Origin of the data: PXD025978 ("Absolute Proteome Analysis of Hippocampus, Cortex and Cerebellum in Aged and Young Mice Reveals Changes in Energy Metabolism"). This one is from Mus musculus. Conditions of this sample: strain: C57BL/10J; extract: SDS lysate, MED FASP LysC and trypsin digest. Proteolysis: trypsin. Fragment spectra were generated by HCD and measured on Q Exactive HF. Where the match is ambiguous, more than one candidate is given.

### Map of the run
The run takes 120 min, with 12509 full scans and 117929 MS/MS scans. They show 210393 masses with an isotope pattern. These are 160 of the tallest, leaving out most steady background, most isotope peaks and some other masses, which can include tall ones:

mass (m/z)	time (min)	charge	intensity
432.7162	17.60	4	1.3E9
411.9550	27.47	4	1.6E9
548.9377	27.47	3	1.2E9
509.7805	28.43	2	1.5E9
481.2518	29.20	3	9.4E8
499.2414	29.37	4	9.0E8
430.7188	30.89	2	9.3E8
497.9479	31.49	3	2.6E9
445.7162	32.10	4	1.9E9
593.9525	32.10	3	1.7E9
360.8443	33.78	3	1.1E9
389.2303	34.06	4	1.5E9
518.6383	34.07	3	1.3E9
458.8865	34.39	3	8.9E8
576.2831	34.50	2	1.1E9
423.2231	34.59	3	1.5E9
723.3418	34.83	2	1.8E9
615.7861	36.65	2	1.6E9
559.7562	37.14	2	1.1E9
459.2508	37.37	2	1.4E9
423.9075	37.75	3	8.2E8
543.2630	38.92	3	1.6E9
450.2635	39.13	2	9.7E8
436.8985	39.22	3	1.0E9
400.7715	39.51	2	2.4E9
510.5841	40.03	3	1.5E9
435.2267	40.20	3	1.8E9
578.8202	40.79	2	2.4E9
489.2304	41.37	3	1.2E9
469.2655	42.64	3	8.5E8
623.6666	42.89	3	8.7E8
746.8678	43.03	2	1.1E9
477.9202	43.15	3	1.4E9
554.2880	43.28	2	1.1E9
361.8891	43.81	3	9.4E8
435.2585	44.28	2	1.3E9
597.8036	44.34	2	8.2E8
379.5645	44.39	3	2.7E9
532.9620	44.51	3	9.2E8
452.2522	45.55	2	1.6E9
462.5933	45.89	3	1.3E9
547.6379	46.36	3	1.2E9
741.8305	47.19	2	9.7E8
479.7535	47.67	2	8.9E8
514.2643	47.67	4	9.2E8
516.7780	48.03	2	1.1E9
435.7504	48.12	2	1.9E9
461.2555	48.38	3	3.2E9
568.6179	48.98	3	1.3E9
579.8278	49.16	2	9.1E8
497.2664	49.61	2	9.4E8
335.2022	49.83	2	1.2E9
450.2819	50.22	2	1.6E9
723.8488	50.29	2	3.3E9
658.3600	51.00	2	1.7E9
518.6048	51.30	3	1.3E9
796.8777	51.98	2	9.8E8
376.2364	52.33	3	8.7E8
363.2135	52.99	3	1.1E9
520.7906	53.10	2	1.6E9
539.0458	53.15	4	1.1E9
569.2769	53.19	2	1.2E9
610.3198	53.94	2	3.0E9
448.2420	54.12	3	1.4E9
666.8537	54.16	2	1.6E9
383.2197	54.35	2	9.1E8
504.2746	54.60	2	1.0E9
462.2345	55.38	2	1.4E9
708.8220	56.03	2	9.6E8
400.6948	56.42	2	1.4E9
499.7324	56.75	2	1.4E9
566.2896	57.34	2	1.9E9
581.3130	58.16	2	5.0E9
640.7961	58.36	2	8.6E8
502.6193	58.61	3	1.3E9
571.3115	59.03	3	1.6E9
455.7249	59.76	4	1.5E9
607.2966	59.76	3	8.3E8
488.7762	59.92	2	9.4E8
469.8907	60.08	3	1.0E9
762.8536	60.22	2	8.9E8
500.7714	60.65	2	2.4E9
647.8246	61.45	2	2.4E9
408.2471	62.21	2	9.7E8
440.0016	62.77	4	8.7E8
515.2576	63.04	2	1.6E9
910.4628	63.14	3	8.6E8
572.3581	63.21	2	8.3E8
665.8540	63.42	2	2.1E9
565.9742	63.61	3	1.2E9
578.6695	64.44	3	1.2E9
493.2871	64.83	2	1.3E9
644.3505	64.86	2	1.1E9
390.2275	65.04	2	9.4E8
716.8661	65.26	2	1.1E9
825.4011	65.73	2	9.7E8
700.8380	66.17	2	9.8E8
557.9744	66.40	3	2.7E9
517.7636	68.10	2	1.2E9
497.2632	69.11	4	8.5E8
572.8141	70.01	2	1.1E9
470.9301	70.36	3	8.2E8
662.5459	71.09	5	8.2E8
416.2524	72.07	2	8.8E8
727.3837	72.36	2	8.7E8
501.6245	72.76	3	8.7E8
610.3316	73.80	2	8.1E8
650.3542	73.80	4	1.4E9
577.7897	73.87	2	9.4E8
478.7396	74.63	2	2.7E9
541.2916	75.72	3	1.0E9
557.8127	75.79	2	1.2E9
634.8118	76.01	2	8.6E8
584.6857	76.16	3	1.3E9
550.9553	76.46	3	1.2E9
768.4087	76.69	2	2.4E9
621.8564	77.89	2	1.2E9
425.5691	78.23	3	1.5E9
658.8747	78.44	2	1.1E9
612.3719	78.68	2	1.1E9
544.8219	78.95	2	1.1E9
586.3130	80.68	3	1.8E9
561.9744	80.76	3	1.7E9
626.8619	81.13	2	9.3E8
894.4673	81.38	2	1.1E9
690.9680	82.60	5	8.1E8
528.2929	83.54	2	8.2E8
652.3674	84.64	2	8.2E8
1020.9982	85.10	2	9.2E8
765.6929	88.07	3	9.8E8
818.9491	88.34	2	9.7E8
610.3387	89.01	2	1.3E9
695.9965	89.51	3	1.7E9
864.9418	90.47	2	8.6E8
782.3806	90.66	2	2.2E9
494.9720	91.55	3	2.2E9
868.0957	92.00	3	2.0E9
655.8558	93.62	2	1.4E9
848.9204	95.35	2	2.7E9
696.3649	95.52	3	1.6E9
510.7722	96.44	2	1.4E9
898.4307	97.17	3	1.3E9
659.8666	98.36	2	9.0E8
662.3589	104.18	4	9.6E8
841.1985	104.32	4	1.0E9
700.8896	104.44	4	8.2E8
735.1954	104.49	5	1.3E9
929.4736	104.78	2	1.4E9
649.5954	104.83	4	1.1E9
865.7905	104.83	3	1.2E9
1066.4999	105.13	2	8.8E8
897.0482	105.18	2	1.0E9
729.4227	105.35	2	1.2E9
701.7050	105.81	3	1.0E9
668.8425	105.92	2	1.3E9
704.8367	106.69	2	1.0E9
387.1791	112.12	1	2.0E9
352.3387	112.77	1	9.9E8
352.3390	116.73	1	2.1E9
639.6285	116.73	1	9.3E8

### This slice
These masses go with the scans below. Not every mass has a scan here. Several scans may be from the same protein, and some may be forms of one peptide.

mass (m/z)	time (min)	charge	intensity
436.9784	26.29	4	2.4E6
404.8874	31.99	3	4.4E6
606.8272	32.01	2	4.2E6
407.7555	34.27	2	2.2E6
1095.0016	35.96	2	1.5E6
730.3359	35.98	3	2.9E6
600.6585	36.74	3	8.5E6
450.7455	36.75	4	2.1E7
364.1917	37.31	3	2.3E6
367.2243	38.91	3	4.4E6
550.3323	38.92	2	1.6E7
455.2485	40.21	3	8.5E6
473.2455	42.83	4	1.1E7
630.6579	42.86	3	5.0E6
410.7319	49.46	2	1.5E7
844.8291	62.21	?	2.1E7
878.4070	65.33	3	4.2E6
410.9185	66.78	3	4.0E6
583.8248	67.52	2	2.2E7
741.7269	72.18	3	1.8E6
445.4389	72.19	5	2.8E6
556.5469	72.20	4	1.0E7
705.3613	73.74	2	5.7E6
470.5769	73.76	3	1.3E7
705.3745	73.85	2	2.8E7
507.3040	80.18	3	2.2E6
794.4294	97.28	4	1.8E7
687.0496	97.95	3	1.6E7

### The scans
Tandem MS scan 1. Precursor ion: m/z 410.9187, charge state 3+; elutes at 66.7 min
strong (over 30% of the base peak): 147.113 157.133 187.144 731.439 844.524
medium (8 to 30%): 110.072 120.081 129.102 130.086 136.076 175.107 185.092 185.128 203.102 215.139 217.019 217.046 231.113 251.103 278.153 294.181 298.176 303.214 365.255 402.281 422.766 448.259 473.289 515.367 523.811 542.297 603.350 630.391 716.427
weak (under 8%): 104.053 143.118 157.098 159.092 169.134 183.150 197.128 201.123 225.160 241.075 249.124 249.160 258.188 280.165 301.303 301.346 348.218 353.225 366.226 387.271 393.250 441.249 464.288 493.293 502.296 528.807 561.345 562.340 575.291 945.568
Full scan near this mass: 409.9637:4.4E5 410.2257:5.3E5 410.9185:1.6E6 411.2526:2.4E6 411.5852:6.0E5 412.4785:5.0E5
Matches:
- ALTTITDLVRK, probability 99%
Source protein: Sphingomyelin phosphodiesterase (Smpd1, Q04519)
Identified fragments: 147.113 is y1+, 303.214 is y2+, 402.281 is y3+, 515.367 is y4+, 258.188 is y4++, 630.391 is y5+, 731.439 is y6+, 366.226 is y6++, 844.524 is y7+, 422.766 is y7++, 945.568 is y8+, 473.289 is y8++, 523.811 is y9++, 185.128 is b2+, 129.102 is y1-H2O+, 130.086 is y1-NH3+, 464.288 is y8-H2O++, 157.133 is a2+, 175.107 is int(TT-CO), 185.092 is int(TT-H2O), 187.144 is int(LT-CO), 197.128 is int(LT-H2O), 203.102 is int(TT), 215.139 is int(LT)

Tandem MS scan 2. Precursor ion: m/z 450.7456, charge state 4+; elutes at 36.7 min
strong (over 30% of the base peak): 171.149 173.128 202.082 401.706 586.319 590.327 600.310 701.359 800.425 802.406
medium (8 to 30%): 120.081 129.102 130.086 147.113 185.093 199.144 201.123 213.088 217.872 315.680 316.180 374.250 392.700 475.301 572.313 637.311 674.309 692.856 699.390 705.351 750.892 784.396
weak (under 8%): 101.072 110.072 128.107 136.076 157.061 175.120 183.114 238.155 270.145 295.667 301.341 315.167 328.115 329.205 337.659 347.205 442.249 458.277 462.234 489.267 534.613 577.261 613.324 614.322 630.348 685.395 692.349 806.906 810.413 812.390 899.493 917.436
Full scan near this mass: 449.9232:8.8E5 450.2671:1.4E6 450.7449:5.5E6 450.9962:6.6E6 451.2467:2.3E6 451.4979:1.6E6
Matches:
- VVTVTRNLDPDDTARK, probability 99%
Source protein: SH3 and multiple ankyrin repeat domains protein 2 (Shank2, Q80Z38)
Identified fragments: 147.113 is y1+, 374.250 is y3+, 475.301 is y4+, 238.155 is y4++, 590.327 is y5+, 295.667 is y5++, 705.351 is y6+, 802.406 is y7+, 401.706 is y7++, 917.436 is y8+, 701.359 is y12++, 750.892 is y13++, 534.613 is y14+++, 199.144 is b2+, 129.102 is y1-H2O+, 130.086 is y1-NH3+, 458.277 is y4-NH3+, 572.313 is y5-H2O+, 784.396 is y7-H2O+, 392.700 is y7-H2O++, 692.349 is y12-H2O++, 171.149 is a2+, 173.128 is int(VT-CO), 183.114 is int(VT-H2O), 185.093 is int(DP-CO), 201.123 is int(VT), 213.088 is int(DP), 328.115 is int(DPD)

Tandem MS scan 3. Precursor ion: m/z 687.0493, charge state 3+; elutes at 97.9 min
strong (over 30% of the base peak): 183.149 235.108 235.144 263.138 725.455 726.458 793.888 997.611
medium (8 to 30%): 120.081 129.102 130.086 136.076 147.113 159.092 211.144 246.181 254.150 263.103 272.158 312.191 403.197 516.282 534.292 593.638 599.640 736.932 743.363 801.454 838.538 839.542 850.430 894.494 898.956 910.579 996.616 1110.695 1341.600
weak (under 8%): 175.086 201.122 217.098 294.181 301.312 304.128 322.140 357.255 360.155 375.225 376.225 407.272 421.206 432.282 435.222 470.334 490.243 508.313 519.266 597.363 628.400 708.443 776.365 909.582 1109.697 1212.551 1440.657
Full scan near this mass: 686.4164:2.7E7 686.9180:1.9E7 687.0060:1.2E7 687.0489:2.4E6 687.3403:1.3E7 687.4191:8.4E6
Matches:
- GTLWEGGIRGTGFVASPLLK, probability 90%
Source protein: Arylsulfatase B (Arsb, P50429)
Identified fragments: 147.113 is y1+, 470.334 is y4+, 628.400 is y6+, 736.932 is y15++, 801.454 is y16++, 894.494 is y17++, 272.158 is b3+, 129.102 is y1-H2O+, 130.086 is y1-NH3+, 254.150 is b3-H2O+, 120.081 is imm. F, 159.092 is imm. W

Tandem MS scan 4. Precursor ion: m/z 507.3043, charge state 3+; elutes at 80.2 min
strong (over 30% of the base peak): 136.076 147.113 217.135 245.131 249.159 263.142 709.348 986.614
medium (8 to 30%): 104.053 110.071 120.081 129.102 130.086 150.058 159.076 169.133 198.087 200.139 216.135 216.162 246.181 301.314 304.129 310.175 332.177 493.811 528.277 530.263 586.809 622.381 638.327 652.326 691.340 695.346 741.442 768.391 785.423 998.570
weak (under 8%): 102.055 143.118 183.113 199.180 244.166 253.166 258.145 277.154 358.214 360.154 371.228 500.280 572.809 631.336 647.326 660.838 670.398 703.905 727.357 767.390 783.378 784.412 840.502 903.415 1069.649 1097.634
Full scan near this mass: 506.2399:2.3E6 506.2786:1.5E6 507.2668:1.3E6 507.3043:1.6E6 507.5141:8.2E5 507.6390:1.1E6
Matches:
- LYSAVPGRLFVAVK, probability 90%
Source protein: SH3 and multiple ankyrin repeat domains protein 2 (Shank2, Q80Z38)
Identified fragments: 147.113 is y1+, 246.181 is y2+, 986.614 is y9+, 493.811 is y9++, 622.381 is y12++, 703.905 is y13++, 277.154 is b2+, 129.102 is y1-H2O+, 130.086 is y1-NH3+, 249.159 is a2+, 258.145 is int(SAV), 120.081 is imm. F, 136.076 is imm. Y

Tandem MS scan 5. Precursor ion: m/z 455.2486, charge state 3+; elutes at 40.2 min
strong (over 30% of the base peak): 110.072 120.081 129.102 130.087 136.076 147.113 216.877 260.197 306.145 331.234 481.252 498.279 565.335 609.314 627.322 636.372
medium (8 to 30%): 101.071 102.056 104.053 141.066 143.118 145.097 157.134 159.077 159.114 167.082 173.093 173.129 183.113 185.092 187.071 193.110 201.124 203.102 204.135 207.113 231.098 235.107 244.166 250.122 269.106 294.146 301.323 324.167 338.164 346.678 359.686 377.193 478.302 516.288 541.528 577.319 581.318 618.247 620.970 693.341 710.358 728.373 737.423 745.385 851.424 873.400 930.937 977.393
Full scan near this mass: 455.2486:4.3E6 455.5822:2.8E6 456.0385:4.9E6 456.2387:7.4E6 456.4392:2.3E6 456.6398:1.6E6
Matches:
- EVRGGQTASFALK, probability 99%
Source protein: GTP-binding protein 1 (Gtpbp1, O08582)
Identified fragments: 147.113 is y1+, 260.197 is y2+, 331.234 is y3+, 478.302 is y4+, 565.335 is y5+, 636.372 is y6+, 737.423 is y7+, 193.110 is b3++, 627.322 is b6+, 728.373 is b7+, 609.314 is b12++, 129.102 is y1-H2O+, 130.087 is y1-NH3+, 481.252 is b5-H2O+, 710.358 is b7-H2O+, 102.056 is a1+, 201.124 is a2+, 141.066 is int(AS-H2O), 145.097 is int(TA-CO), 159.077 is int(AS), 173.093 is int(TA), 207.113 is int(SF-CO), 235.107 is int(SF), 306.145 is int(ASF), 101.071 is imm. Q, 120.081 is imm. F

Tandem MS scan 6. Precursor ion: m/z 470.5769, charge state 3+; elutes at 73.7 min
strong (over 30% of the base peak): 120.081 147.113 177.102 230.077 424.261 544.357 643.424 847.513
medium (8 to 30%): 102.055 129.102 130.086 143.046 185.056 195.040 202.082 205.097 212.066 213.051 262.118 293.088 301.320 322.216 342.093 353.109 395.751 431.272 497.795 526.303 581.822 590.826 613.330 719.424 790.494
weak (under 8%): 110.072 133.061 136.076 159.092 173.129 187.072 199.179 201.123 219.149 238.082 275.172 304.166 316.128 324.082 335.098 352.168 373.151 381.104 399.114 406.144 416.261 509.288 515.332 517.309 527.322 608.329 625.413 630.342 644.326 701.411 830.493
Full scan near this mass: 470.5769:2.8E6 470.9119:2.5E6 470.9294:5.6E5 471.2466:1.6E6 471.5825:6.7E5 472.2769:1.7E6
Matches:
- DNEGFGFVLRGAK, probability 99%
Source protein: SH3 and multiple ankyrin repeat domains protein 2 (Shank2, Q80Z38)
Identified fragments: 147.113 is y1+, 275.172 is y3+, 431.272 is y4+, 544.357 is y5+, 643.424 is y6+, 322.216 is y6++, 790.494 is y7+, 395.751 is y7++, 847.513 is y8+, 424.261 is y8++, 497.795 is y9++, 526.303 is y10++, 590.826 is y11++, 230.077 is b2+, 129.102 is y1-H2O+, 130.086 is y1-NH3+, 201.123 is y2-NH3+, 830.493 is y8-NH3+, 581.822 is y11-H2O++, 212.066 is b2-H2O+, 213.051 is b2-NH3+, 342.093 is b3-NH3+, 399.114 is b4-NH3+, 202.082 is a2+, 177.102 is int(GF-CO), 187.072 is int(EG), 205.097 is int(GF), 262.118 is int(GFG), 304.166 is int(GFV), 352.168 is int(FGF), 102.055 is imm. E, 120.081 is imm. F

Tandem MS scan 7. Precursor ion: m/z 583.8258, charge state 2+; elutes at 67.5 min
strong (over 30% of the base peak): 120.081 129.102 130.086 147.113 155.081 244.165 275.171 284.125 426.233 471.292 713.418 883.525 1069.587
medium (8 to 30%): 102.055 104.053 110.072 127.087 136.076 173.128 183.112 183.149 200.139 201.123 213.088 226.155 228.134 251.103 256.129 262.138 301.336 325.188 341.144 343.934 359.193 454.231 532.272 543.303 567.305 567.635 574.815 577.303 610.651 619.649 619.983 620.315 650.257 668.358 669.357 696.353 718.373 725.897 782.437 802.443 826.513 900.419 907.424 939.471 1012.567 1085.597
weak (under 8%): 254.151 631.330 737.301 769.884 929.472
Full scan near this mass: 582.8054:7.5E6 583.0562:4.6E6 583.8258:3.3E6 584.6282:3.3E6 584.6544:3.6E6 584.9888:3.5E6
Matches:
- PGEGLELPVGAK, probability 99%
Source protein: SH3 and multiple ankyrin repeat domains protein 2 (Shank2, Q80Z38)
Identified fragments: 147.113 is y1+, 275.171 is y3+, 471.292 is y5+, 713.418 is y7+, 883.525 is y9+, 1012.567 is y10+, 1069.587 is y11+, 155.081 is b2+, 284.125 is b3+, 341.144 is b4+, 454.231 is b5+, 696.353 is b7+, 129.102 is y1-H2O+, 130.086 is y1-NH3+, 200.139 is y2-H2O+, 201.123 is y2-NH3+, 127.087 is a2+, 256.129 is a3+, 426.233 is a5+, 668.358 is a7+, 574.815 is p-H2O++, 228.134 is int(VGA), 254.151 is int(PVG), 325.188 is int(PVGA), 102.055 is imm. E

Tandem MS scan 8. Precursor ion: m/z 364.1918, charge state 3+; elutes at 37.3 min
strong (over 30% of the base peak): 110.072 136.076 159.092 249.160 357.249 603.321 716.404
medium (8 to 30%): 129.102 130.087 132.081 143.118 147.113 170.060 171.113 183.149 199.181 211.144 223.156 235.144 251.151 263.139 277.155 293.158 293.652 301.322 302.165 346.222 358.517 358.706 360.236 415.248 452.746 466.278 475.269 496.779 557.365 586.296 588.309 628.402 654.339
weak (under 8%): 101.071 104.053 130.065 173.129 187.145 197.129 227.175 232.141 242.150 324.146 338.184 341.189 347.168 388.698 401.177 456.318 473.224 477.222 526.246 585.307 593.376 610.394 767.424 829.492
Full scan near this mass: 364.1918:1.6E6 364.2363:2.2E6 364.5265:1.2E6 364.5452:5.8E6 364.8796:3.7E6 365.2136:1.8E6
Matches:
- WHLGMYRK, probability 99%
Source protein: Arylsulfatase B (Arsb, P50429)
Identified fragments: 147.113 is y1+, 466.278 is y3+, 654.339 is y5+, 767.424 is y6+, 452.746 is y7++, 302.165 is y7+++, 324.146 is b2+, 129.102 is y1-H2O+, 130.087 is y1-NH3+, 358.517 is p-NH3+++, 104.053 is imm. M, 110.072 is imm. H, 136.076 is imm. Y, 159.092 is imm. W

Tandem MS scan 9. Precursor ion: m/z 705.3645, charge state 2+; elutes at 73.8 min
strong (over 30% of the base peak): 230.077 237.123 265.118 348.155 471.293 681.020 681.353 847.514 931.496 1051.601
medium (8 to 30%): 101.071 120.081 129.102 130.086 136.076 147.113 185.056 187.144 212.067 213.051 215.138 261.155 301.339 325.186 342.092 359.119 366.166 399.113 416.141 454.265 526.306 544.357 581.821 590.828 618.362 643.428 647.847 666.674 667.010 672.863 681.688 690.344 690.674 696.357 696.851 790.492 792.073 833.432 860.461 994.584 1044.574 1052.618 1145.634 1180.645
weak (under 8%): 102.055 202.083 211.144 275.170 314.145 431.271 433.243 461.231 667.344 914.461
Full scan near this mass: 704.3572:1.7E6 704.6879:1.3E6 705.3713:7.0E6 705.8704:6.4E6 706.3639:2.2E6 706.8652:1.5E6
The same neutral mass as scan 6, in a different charge state and at about the same time. Shared peaks include scan 6's y3+, y4+, y5+, y6+, y7+, y8+, y10++ and y11++.
Matches:
- DNEGFGFVLRGAK, probability 99%
Source protein: SH3 and multiple ankyrin repeat domains protein 2 (Shank2, Q80Z38)
Identified fragments: 147.113 is y1+, 275.170 is y3+, 431.271 is y4+, 544.357 is y5+, 643.428 is y6+, 790.492 is y7+, 847.514 is y8+, 994.584 is y9+, 1051.601 is y10+, 526.306 is y10++, 1180.645 is y11+, 590.828 is y11++, 647.847 is y12++, 230.077 is b2+, 359.119 is b3+, 416.141 is b4+, 129.102 is y1-H2O+, 130.086 is y1-NH3+, 581.821 is y11-H2O++, 212.067 is b2-H2O+, 213.051 is b2-NH3+, 342.092 is b3-NH3+, 399.113 is b4-NH3+, 202.083 is a2+, 696.357 is p-H2O++, 696.851 is p-NH3++, 102.055 is imm. E, 120.081 is imm. F

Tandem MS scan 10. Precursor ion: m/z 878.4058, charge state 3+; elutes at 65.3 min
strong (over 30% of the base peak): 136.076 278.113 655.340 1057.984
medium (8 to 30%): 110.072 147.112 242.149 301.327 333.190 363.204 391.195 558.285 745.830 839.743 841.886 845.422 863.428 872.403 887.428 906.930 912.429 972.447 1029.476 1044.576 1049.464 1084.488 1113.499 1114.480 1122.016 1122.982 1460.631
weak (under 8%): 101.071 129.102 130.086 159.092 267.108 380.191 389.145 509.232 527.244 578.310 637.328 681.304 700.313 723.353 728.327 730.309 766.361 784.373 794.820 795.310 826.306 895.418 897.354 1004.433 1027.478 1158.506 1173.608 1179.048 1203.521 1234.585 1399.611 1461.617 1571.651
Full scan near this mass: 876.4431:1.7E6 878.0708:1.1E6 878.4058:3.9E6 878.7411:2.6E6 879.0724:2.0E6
Matches:
- GGYLQGNMSGRLPSMGDQEPPGQEK, probability 99%
Source protein: Cystine/glutamate transporter (Slc7a11, Q9WTR6)
Identified fragments: 147.112 is y1+, 558.285 is y5+, 655.340 is y6+, 784.373 is y7+, 912.429 is y8+, 1027.478 is y9+, 1084.488 is y10+, 1399.611 is y13+, 700.313 is y13++, 863.428 is y16++, 906.930 is y17++, 972.447 is y18++, 1029.476 is y19++, 1057.984 is y20++, 1122.016 is y21++, 278.113 is b3+, 391.195 is b4+, 1234.585 is b12+, 129.102 is y1-H2O+, 130.086 is y1-NH3+, 637.328 is y6-H2O+, 766.361 is y7-H2O+, 895.418 is y8-NH3+, 1049.464 is y20-NH3++, 1113.499 is y21-NH3++, 363.204 is a4+, 872.403 is p-H2O+++, 242.149 is int(LQ), 380.191 is int(PPGQ), 509.232 is int(PPGQE), 101.071 is imm. Q, 136.076 is imm. Y

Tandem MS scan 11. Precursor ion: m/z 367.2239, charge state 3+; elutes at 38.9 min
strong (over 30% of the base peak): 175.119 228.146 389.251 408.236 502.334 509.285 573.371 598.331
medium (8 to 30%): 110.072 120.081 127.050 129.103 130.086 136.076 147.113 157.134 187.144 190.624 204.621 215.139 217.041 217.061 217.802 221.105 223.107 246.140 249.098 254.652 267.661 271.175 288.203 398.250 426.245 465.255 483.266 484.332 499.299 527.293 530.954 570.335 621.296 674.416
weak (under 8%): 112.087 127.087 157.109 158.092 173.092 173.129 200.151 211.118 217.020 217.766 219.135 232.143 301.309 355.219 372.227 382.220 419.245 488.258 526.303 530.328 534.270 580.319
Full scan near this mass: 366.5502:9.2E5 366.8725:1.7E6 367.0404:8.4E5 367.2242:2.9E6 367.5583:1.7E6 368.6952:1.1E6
Matches:
- RAPTTALTLR, probability 99%
Source protein: SH3 and multiple ankyrin repeat domains protein 2 (Shank2, Q80Z38)
Identified fragments: 175.119 is y1+, 288.203 is y2+, 389.251 is y3+, 502.334 is y4+, 573.371 is y5+, 674.416 is y6+, 228.146 is b2+, 426.245 is b4+, 527.293 is b5+, 598.331 is b6+, 157.109 is y1-H2O+, 158.092 is y1-NH3+, 271.175 is y2-NH3+, 372.227 is y3-NH3+, 211.118 is b2-NH3+, 408.236 is b4-H2O+, 204.621 is b4-H2O++, 509.285 is b5-H2O+, 580.319 is b6-H2O+, 200.151 is a2+, 398.250 is a4+, 499.299 is a5+, 570.335 is a6+, 173.092 is int(TA), 187.144 is int(LT-CO), 215.139 is int(LT), 112.087 is imm. R-NH3

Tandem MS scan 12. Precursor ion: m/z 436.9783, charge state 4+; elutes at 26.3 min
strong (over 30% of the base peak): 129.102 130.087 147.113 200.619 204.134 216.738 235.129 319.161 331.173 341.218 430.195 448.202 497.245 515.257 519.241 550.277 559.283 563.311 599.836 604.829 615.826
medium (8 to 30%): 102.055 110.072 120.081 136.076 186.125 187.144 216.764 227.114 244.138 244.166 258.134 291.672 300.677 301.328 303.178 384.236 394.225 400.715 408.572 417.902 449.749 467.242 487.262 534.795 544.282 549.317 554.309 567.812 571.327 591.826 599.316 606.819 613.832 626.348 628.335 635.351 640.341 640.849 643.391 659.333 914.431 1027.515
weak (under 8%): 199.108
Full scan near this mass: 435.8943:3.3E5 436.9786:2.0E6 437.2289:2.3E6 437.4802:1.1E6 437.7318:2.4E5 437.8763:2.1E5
Matches:
- SRSPSLNRLGGTAEDGK, probability 99%
Source protein: SH3 and multiple ankyrin repeat domains protein 2 (Shank2, Q80Z38)
Identified fragments: 147.113 is y1+, 204.134 is y2+, 319.161 is y3+, 448.202 is y4+, 519.241 is y5+, 559.283 is y11++, 615.826 is y12++, 659.333 is y13++, 244.138 is b2+, 331.173 is b3+, 515.257 is b5+, 258.134 is b5++, 628.335 is b6+, 449.749 is b8++, 534.795 is b10++, 563.311 is b11++, 613.832 is b12++, 129.102 is y1-H2O+, 130.087 is y1-NH3+, 186.125 is y2-H2O+, 430.195 is y4-H2O+, 550.277 is y11-H2O++, 606.819 is y12-H2O++, 227.114 is b2-NH3+, 497.245 is b5-H2O+, 554.309 is b11-H2O++, 604.829 is b12-H2O++, 640.341 is b13-H2O++, 640.849 is b13-NH3++, 303.178 is a3+, 487.262 is a5+, 384.236 is int(LNR), 102.055 is imm. E

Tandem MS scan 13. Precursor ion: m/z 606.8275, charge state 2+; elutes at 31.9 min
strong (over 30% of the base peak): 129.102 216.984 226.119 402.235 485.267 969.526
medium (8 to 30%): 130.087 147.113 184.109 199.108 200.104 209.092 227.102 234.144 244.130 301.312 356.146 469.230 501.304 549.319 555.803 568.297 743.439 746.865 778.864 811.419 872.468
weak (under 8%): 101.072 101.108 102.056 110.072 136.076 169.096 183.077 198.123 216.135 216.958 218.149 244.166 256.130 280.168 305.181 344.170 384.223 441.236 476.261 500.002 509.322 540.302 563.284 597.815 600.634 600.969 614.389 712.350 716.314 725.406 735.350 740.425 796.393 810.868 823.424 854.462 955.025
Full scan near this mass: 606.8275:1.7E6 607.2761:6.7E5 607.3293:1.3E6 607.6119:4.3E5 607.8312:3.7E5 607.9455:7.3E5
Matches:
- DKPEEIVPASK, probability 99%
Source protein: SH3 and multiple ankyrin repeat domains protein 2 (Shank2, Q80Z38)
Identified fragments: 147.113 is y1+, 234.144 is y2+, 305.181 is y3+, 402.235 is y4+, 501.304 is y5+, 614.389 is y6+, 743.439 is y7+, 872.468 is y8+, 969.526 is y9+, 485.267 is y9++, 549.319 is y10++, 244.130 is b2+, 712.350 is b6+, 811.419 is b7+, 129.102 is y1-H2O+, 130.087 is y1-NH3+, 384.223 is y4-H2O+, 854.462 is y8-H2O+, 476.261 is y9-H2O++, 540.302 is y10-H2O++, 226.119 is b2-H2O+, 227.102 is b2-NH3+, 216.135 is a2+, 597.815 is p-H2O++, 169.096 is int(PA), 256.130 is int(PAS), 356.146 is int(PEE), 469.230 is int(PEEI), 568.297 is int(PEEIV), 101.108 is imm. K, 102.056 is imm. E

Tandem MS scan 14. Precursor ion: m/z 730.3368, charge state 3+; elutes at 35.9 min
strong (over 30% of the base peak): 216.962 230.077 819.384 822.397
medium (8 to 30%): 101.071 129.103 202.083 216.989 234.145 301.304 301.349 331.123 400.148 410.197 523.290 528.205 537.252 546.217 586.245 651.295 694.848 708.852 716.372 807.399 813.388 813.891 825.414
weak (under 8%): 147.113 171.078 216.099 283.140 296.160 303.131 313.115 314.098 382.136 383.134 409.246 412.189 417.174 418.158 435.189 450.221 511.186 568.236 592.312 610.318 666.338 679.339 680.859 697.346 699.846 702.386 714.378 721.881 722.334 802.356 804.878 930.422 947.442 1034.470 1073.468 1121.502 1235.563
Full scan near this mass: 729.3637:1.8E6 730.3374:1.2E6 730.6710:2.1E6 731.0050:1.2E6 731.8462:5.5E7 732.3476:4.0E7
Matches:
- NDTSQPPTLNSSQPANSTDSK, probability 99%
Source protein: SH3 and multiple ankyrin repeat domains protein 2 (Shank2, Q80Z38)
Identified fragments: 147.113 is y1+, 234.145 is y2+, 450.221 is y4+, 537.252 is y5+, 651.295 is y6+, 722.334 is y7+, 819.384 is y8+, 410.197 is y8++, 947.442 is y9+, 1034.470 is y10+, 1121.502 is y11+, 822.397 is y16++, 230.077 is b2+, 331.123 is b3+, 418.158 is b4+, 546.217 is b5+, 129.103 is y1-H2O+, 802.356 is y8-NH3+, 930.422 is y9-NH3+, 813.388 is y16-H2O++, 813.891 is y16-NH3++, 313.115 is b3-H2O+, 314.098 is b3-NH3+, 400.148 is b4-H2O+, 528.205 is b5-H2O+, 202.083 is a2+, 303.131 is a3+, 216.099 is int(SQ), 283.140 is int(PAN), 296.160 is int(PPT), 409.246 is int(PPTL), 417.174 is int(NSSQ), 523.290 is int(PPTLN), 586.245 is int(PANSTD), 610.318 is int(PPTLNS), 101.071 is imm. Q

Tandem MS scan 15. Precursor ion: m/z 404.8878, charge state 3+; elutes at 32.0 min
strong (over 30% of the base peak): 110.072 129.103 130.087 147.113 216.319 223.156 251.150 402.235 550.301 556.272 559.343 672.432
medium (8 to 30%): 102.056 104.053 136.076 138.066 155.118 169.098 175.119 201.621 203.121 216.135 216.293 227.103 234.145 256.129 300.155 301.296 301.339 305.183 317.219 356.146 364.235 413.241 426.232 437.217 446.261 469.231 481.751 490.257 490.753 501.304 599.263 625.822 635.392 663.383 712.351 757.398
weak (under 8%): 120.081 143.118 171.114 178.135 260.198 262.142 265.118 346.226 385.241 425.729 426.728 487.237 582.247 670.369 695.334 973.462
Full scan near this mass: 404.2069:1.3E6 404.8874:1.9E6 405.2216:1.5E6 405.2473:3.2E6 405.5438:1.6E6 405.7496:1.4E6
The same neutral mass as scan 13, in a different charge state and at about the same time. Shared peaks include that scan's b6+, y1+, y2+, y3+, y4+ and y5+.
Matches:
- DKPEEIVPASK, probability 99%
Source protein: SH3 and multiple ankyrin repeat domains protein 2 (Shank2, Q80Z38)
Identified fragments: 147.113 is y1+, 234.145 is y2+, 305.183 is y3+, 402.235 is y4+, 201.621 is y4++, 501.304 is y5+, 251.150 is y5++, 599.263 is b5+, 712.351 is b6+, 490.257 is b9++, 129.103 is y1-H2O+, 130.087 is y1-NH3+, 227.103 is b2-NH3+, 582.247 is b5-NH3+, 695.334 is b6-NH3+, 481.751 is b9-NH3++, 216.135 is a2+, 256.129 is int(PAS), 356.146 is int(PEE), 469.231 is int(PEEI), 102.056 is imm. E

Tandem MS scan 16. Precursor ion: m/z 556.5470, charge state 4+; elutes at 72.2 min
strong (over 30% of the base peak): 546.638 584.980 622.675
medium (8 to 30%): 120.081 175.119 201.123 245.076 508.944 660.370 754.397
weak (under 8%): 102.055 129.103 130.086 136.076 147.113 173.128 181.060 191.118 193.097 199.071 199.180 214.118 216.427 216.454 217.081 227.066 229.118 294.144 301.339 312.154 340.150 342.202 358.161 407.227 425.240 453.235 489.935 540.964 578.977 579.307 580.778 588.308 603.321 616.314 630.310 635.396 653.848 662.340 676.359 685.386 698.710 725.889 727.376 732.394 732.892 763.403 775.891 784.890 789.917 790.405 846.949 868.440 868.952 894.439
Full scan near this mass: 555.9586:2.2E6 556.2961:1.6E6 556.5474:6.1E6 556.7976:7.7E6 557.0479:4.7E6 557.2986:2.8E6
Matches:
- EDLIDLGVTRVGHRMNIER, probability 95%
Source protein: SH3 and multiple ankyrin repeat domains protein 2 (Shank2, Q80Z38)
Identified fragments: 175.119 is y1+, 489.935 is y12+++, 508.944 is y13+++, 546.638 is y14+++, 584.980 is y15+++, 622.675 is y16+++, 660.370 is y17+++, 698.710 is y18+++, 245.076 is b2+, 358.161 is b3+, 846.949 is b15++, 676.359 is y11-NH3++, 725.889 is y12-NH3++, 754.397 is y13-NH3++, 227.066 is b2-H2O+, 340.150 is b3-H2O+, 453.235 is b4-H2O+, 102.055 is a1+, 217.081 is a2+, 173.128 is int(VT-CO), 201.123 is int(VT), 229.118 is int(DL), 342.202 is int(DLI)

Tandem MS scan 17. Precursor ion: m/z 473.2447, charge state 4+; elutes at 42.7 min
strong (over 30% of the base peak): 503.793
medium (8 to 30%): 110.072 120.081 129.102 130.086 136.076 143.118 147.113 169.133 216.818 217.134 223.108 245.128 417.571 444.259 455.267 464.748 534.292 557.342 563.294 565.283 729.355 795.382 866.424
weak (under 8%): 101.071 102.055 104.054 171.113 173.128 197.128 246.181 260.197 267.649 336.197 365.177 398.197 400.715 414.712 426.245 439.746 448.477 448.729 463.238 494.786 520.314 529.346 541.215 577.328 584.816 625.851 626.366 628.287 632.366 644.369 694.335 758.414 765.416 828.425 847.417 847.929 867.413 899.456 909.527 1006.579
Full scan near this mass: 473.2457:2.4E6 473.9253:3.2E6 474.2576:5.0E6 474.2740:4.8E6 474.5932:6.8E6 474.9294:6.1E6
Matches:
- VPPATRSDTVATMMREK, probability 90%
Source protein: SH3 and multiple ankyrin repeat domains protein 2 (Shank2, Q80Z38)
Identified fragments: 147.113 is y1+, 563.294 is y4+, 694.335 is y5+, 795.382 is y6+, 398.197 is y6++, 866.424 is y7+, 847.417 is y15++, 565.283 is y15+++, 448.477 is y16++++, 197.128 is b2+, 463.238 is b9++, 129.102 is y1-H2O+, 130.086 is y1-NH3+, 169.133 is a2+, 426.245 is int(PATR), 102.055 is imm. E, 104.054 is imm. M, 448.729 is y16++++ isotope

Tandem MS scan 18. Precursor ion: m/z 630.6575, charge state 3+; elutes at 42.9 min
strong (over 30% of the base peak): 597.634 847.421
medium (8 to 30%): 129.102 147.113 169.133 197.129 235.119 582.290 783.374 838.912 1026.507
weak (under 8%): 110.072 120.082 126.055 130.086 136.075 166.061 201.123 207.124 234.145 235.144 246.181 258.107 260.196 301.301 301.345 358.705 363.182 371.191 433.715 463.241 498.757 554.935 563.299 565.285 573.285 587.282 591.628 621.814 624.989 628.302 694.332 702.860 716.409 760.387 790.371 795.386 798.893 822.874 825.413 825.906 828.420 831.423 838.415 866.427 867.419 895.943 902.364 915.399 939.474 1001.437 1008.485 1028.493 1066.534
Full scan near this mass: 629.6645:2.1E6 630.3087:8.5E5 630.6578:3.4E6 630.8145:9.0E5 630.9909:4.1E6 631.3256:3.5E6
Same neutral mass as scan 17, in a different charge state and at about the same time. The peaks in common include that scan's b9++, y1+, y4+, y5+, y6+, y7+, y15++ and y15+++.
Matches:
- VPPATRSDTVATMMREK, probability 99%
Source protein: SH3 and multiple ankyrin repeat domains protein 2 (Shank2, Q80Z38)
Identified fragments: 147.113 is y1+, 563.299 is y4+, 694.332 is y5+, 795.386 is y6+, 866.427 is y7+, 433.715 is y7++, 1066.534 is y9+, 798.893 is y14++, 847.421 is y15++, 565.285 is y15+++, 895.943 is y16++, 597.634 is y16+++, 197.129 is b2+, 463.241 is b9++, 129.102 is y1-H2O+, 130.086 is y1-NH3+, 838.415 is y15-H2O++, 838.912 is y15-NH3++, 169.133 is a2+, 624.989 is p-NH3+++, 201.123 is int(TV), 628.302 is int(PATRSD)

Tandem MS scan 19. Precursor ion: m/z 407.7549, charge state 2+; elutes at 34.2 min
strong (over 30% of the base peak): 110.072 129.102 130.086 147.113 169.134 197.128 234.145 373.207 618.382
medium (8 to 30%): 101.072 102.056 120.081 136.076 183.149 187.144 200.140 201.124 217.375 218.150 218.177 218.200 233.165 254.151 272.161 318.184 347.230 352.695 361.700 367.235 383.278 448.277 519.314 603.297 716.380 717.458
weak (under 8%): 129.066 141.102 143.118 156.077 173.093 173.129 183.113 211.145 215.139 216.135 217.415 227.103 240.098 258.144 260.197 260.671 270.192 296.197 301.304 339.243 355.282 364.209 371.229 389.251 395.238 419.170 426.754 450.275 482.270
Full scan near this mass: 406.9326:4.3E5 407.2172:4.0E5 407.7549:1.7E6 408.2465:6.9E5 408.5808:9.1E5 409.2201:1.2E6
Matches:
- PVVATISK, probability 99%
Source protein: Cystine/glutamate transporter (Slc7a11, Q9WTR6)
Identified fragments: 147.113 is y1+, 234.145 is y2+, 347.230 is y3+, 448.277 is y4+, 519.314 is y5+, 618.382 is y6+, 717.458 is y7+, 197.128 is b2+, 296.197 is b3+, 367.235 is b4+, 129.102 is y1-H2O+, 130.086 is y1-NH3+, 216.135 is y2-H2O+, 450.275 is b5-H2O+, 169.134 is a2+, 173.093 is int(AT), 173.129 is int(IS-CO), 183.113 is int(IS-H2O), 187.144 is int(TI-CO), 201.124 is int(IS), 215.139 is int(TI), 254.151 is int(VAT-H2O), 272.161 is int(VAT), 371.229 is int(VVAT), 373.207 is int(ATIS)

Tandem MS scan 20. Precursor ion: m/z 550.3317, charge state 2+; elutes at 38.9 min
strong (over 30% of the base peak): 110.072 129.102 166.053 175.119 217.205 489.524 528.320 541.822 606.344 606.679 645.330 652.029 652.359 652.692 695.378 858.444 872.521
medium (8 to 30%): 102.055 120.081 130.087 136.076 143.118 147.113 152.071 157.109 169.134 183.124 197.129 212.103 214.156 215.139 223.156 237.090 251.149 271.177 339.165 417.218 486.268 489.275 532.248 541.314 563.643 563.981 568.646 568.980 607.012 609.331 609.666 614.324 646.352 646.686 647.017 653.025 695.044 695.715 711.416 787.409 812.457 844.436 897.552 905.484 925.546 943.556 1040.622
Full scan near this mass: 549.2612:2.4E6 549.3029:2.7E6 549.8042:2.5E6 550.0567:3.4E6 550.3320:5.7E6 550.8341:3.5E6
Matches:
- RAPTTALTLR, probability 99%
Source protein: SH3 and multiple ankyrin repeat domains protein 2 (Shank2, Q80Z38)
Identified fragments: 175.119 is y1+, 872.521 is y8+, 943.556 is y9+, 711.416 is b7+, 812.457 is b8+, 925.546 is b9+, 157.109 is y1-H2O+, 271.177 is y2-NH3+, 897.552 is a9+, 541.822 is p-NH3++

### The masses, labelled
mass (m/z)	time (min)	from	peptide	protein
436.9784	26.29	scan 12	SRSPSLNRLGGTAEDGK	Shank2
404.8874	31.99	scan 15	DKPEEIVPASK	Shank2
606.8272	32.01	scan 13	DKPEEIVPASK	Shank2
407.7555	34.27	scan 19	PVVATISK	Slc7a11
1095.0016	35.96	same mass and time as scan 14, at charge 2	NDTSQPPTLNSSQPANSTDSK	Shank2
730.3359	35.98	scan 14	NDTSQPPTLNSSQPANSTDSK	Shank2
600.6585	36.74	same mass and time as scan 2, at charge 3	VVTVTRNLDPDDTARK	Shank2
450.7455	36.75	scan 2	VVTVTRNLDPDDTARK	Shank2
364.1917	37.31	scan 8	WHLGMYRK	Arsb
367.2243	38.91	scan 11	RAPTTALTLR	Shank2
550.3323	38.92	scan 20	RAPTTALTLR	Shank2
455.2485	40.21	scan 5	EVRGGQTASFALK	Gtpbp1
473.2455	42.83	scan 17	VPPATRSDTVATMMREK	Shank2
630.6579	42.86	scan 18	VPPATRSDTVATMMREK	Shank2
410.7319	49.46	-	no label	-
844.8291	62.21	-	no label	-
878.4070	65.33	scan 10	GGYLQGNMSGRLPSMGDQEPPGQEK	Slc7a11
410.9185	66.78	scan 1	ALTTITDLVRK	Smpd1
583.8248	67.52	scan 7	PGEGLELPVGAK	Shank2
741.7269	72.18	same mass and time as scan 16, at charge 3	EDLIDLGVTRVGHRMNIER	Shank2
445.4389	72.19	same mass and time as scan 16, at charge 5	EDLIDLGVTRVGHRMNIER	Shank2
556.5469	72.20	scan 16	EDLIDLGVTRVGHRMNIER	Shank2
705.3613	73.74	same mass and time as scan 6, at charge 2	DNEGFGFVLRGAK	Shank2
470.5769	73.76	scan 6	DNEGFGFVLRGAK	Shank2
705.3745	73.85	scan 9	DNEGFGFVLRGAK	Shank2
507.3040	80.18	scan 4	LYSAVPGRLFVAVK	Shank2
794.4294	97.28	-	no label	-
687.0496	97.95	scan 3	GTLWEGGIRGTGFVASPLLK	Arsb

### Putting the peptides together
- Scans 2, 4, 6, 7, 9, 11, 12, 13, 14, 15, 16, 17, 18 and 20: 10 peptides of SH3 and multiple ankyrin repeat domains protein 2 (Shank2, Q80Z38). These scans cover residues 94-110, 143-156, 254-266, 337-352, 360-369, 395-405, 558-574, 1068-1088, 1267-1278 and 1450-1468 of its 1476 residues.
- Scans 3 and 8: 2 peptides of Arylsulfatase B (Arsb, P50429). These scans cover residues 147-154 and 320-339 of its 534 residues.
- Scans 10 and 19: 2 peptides of Cystine/glutamate transporter (Slc7a11, Q9WTR6). These scans cover residues 5-37 of its 502 residues.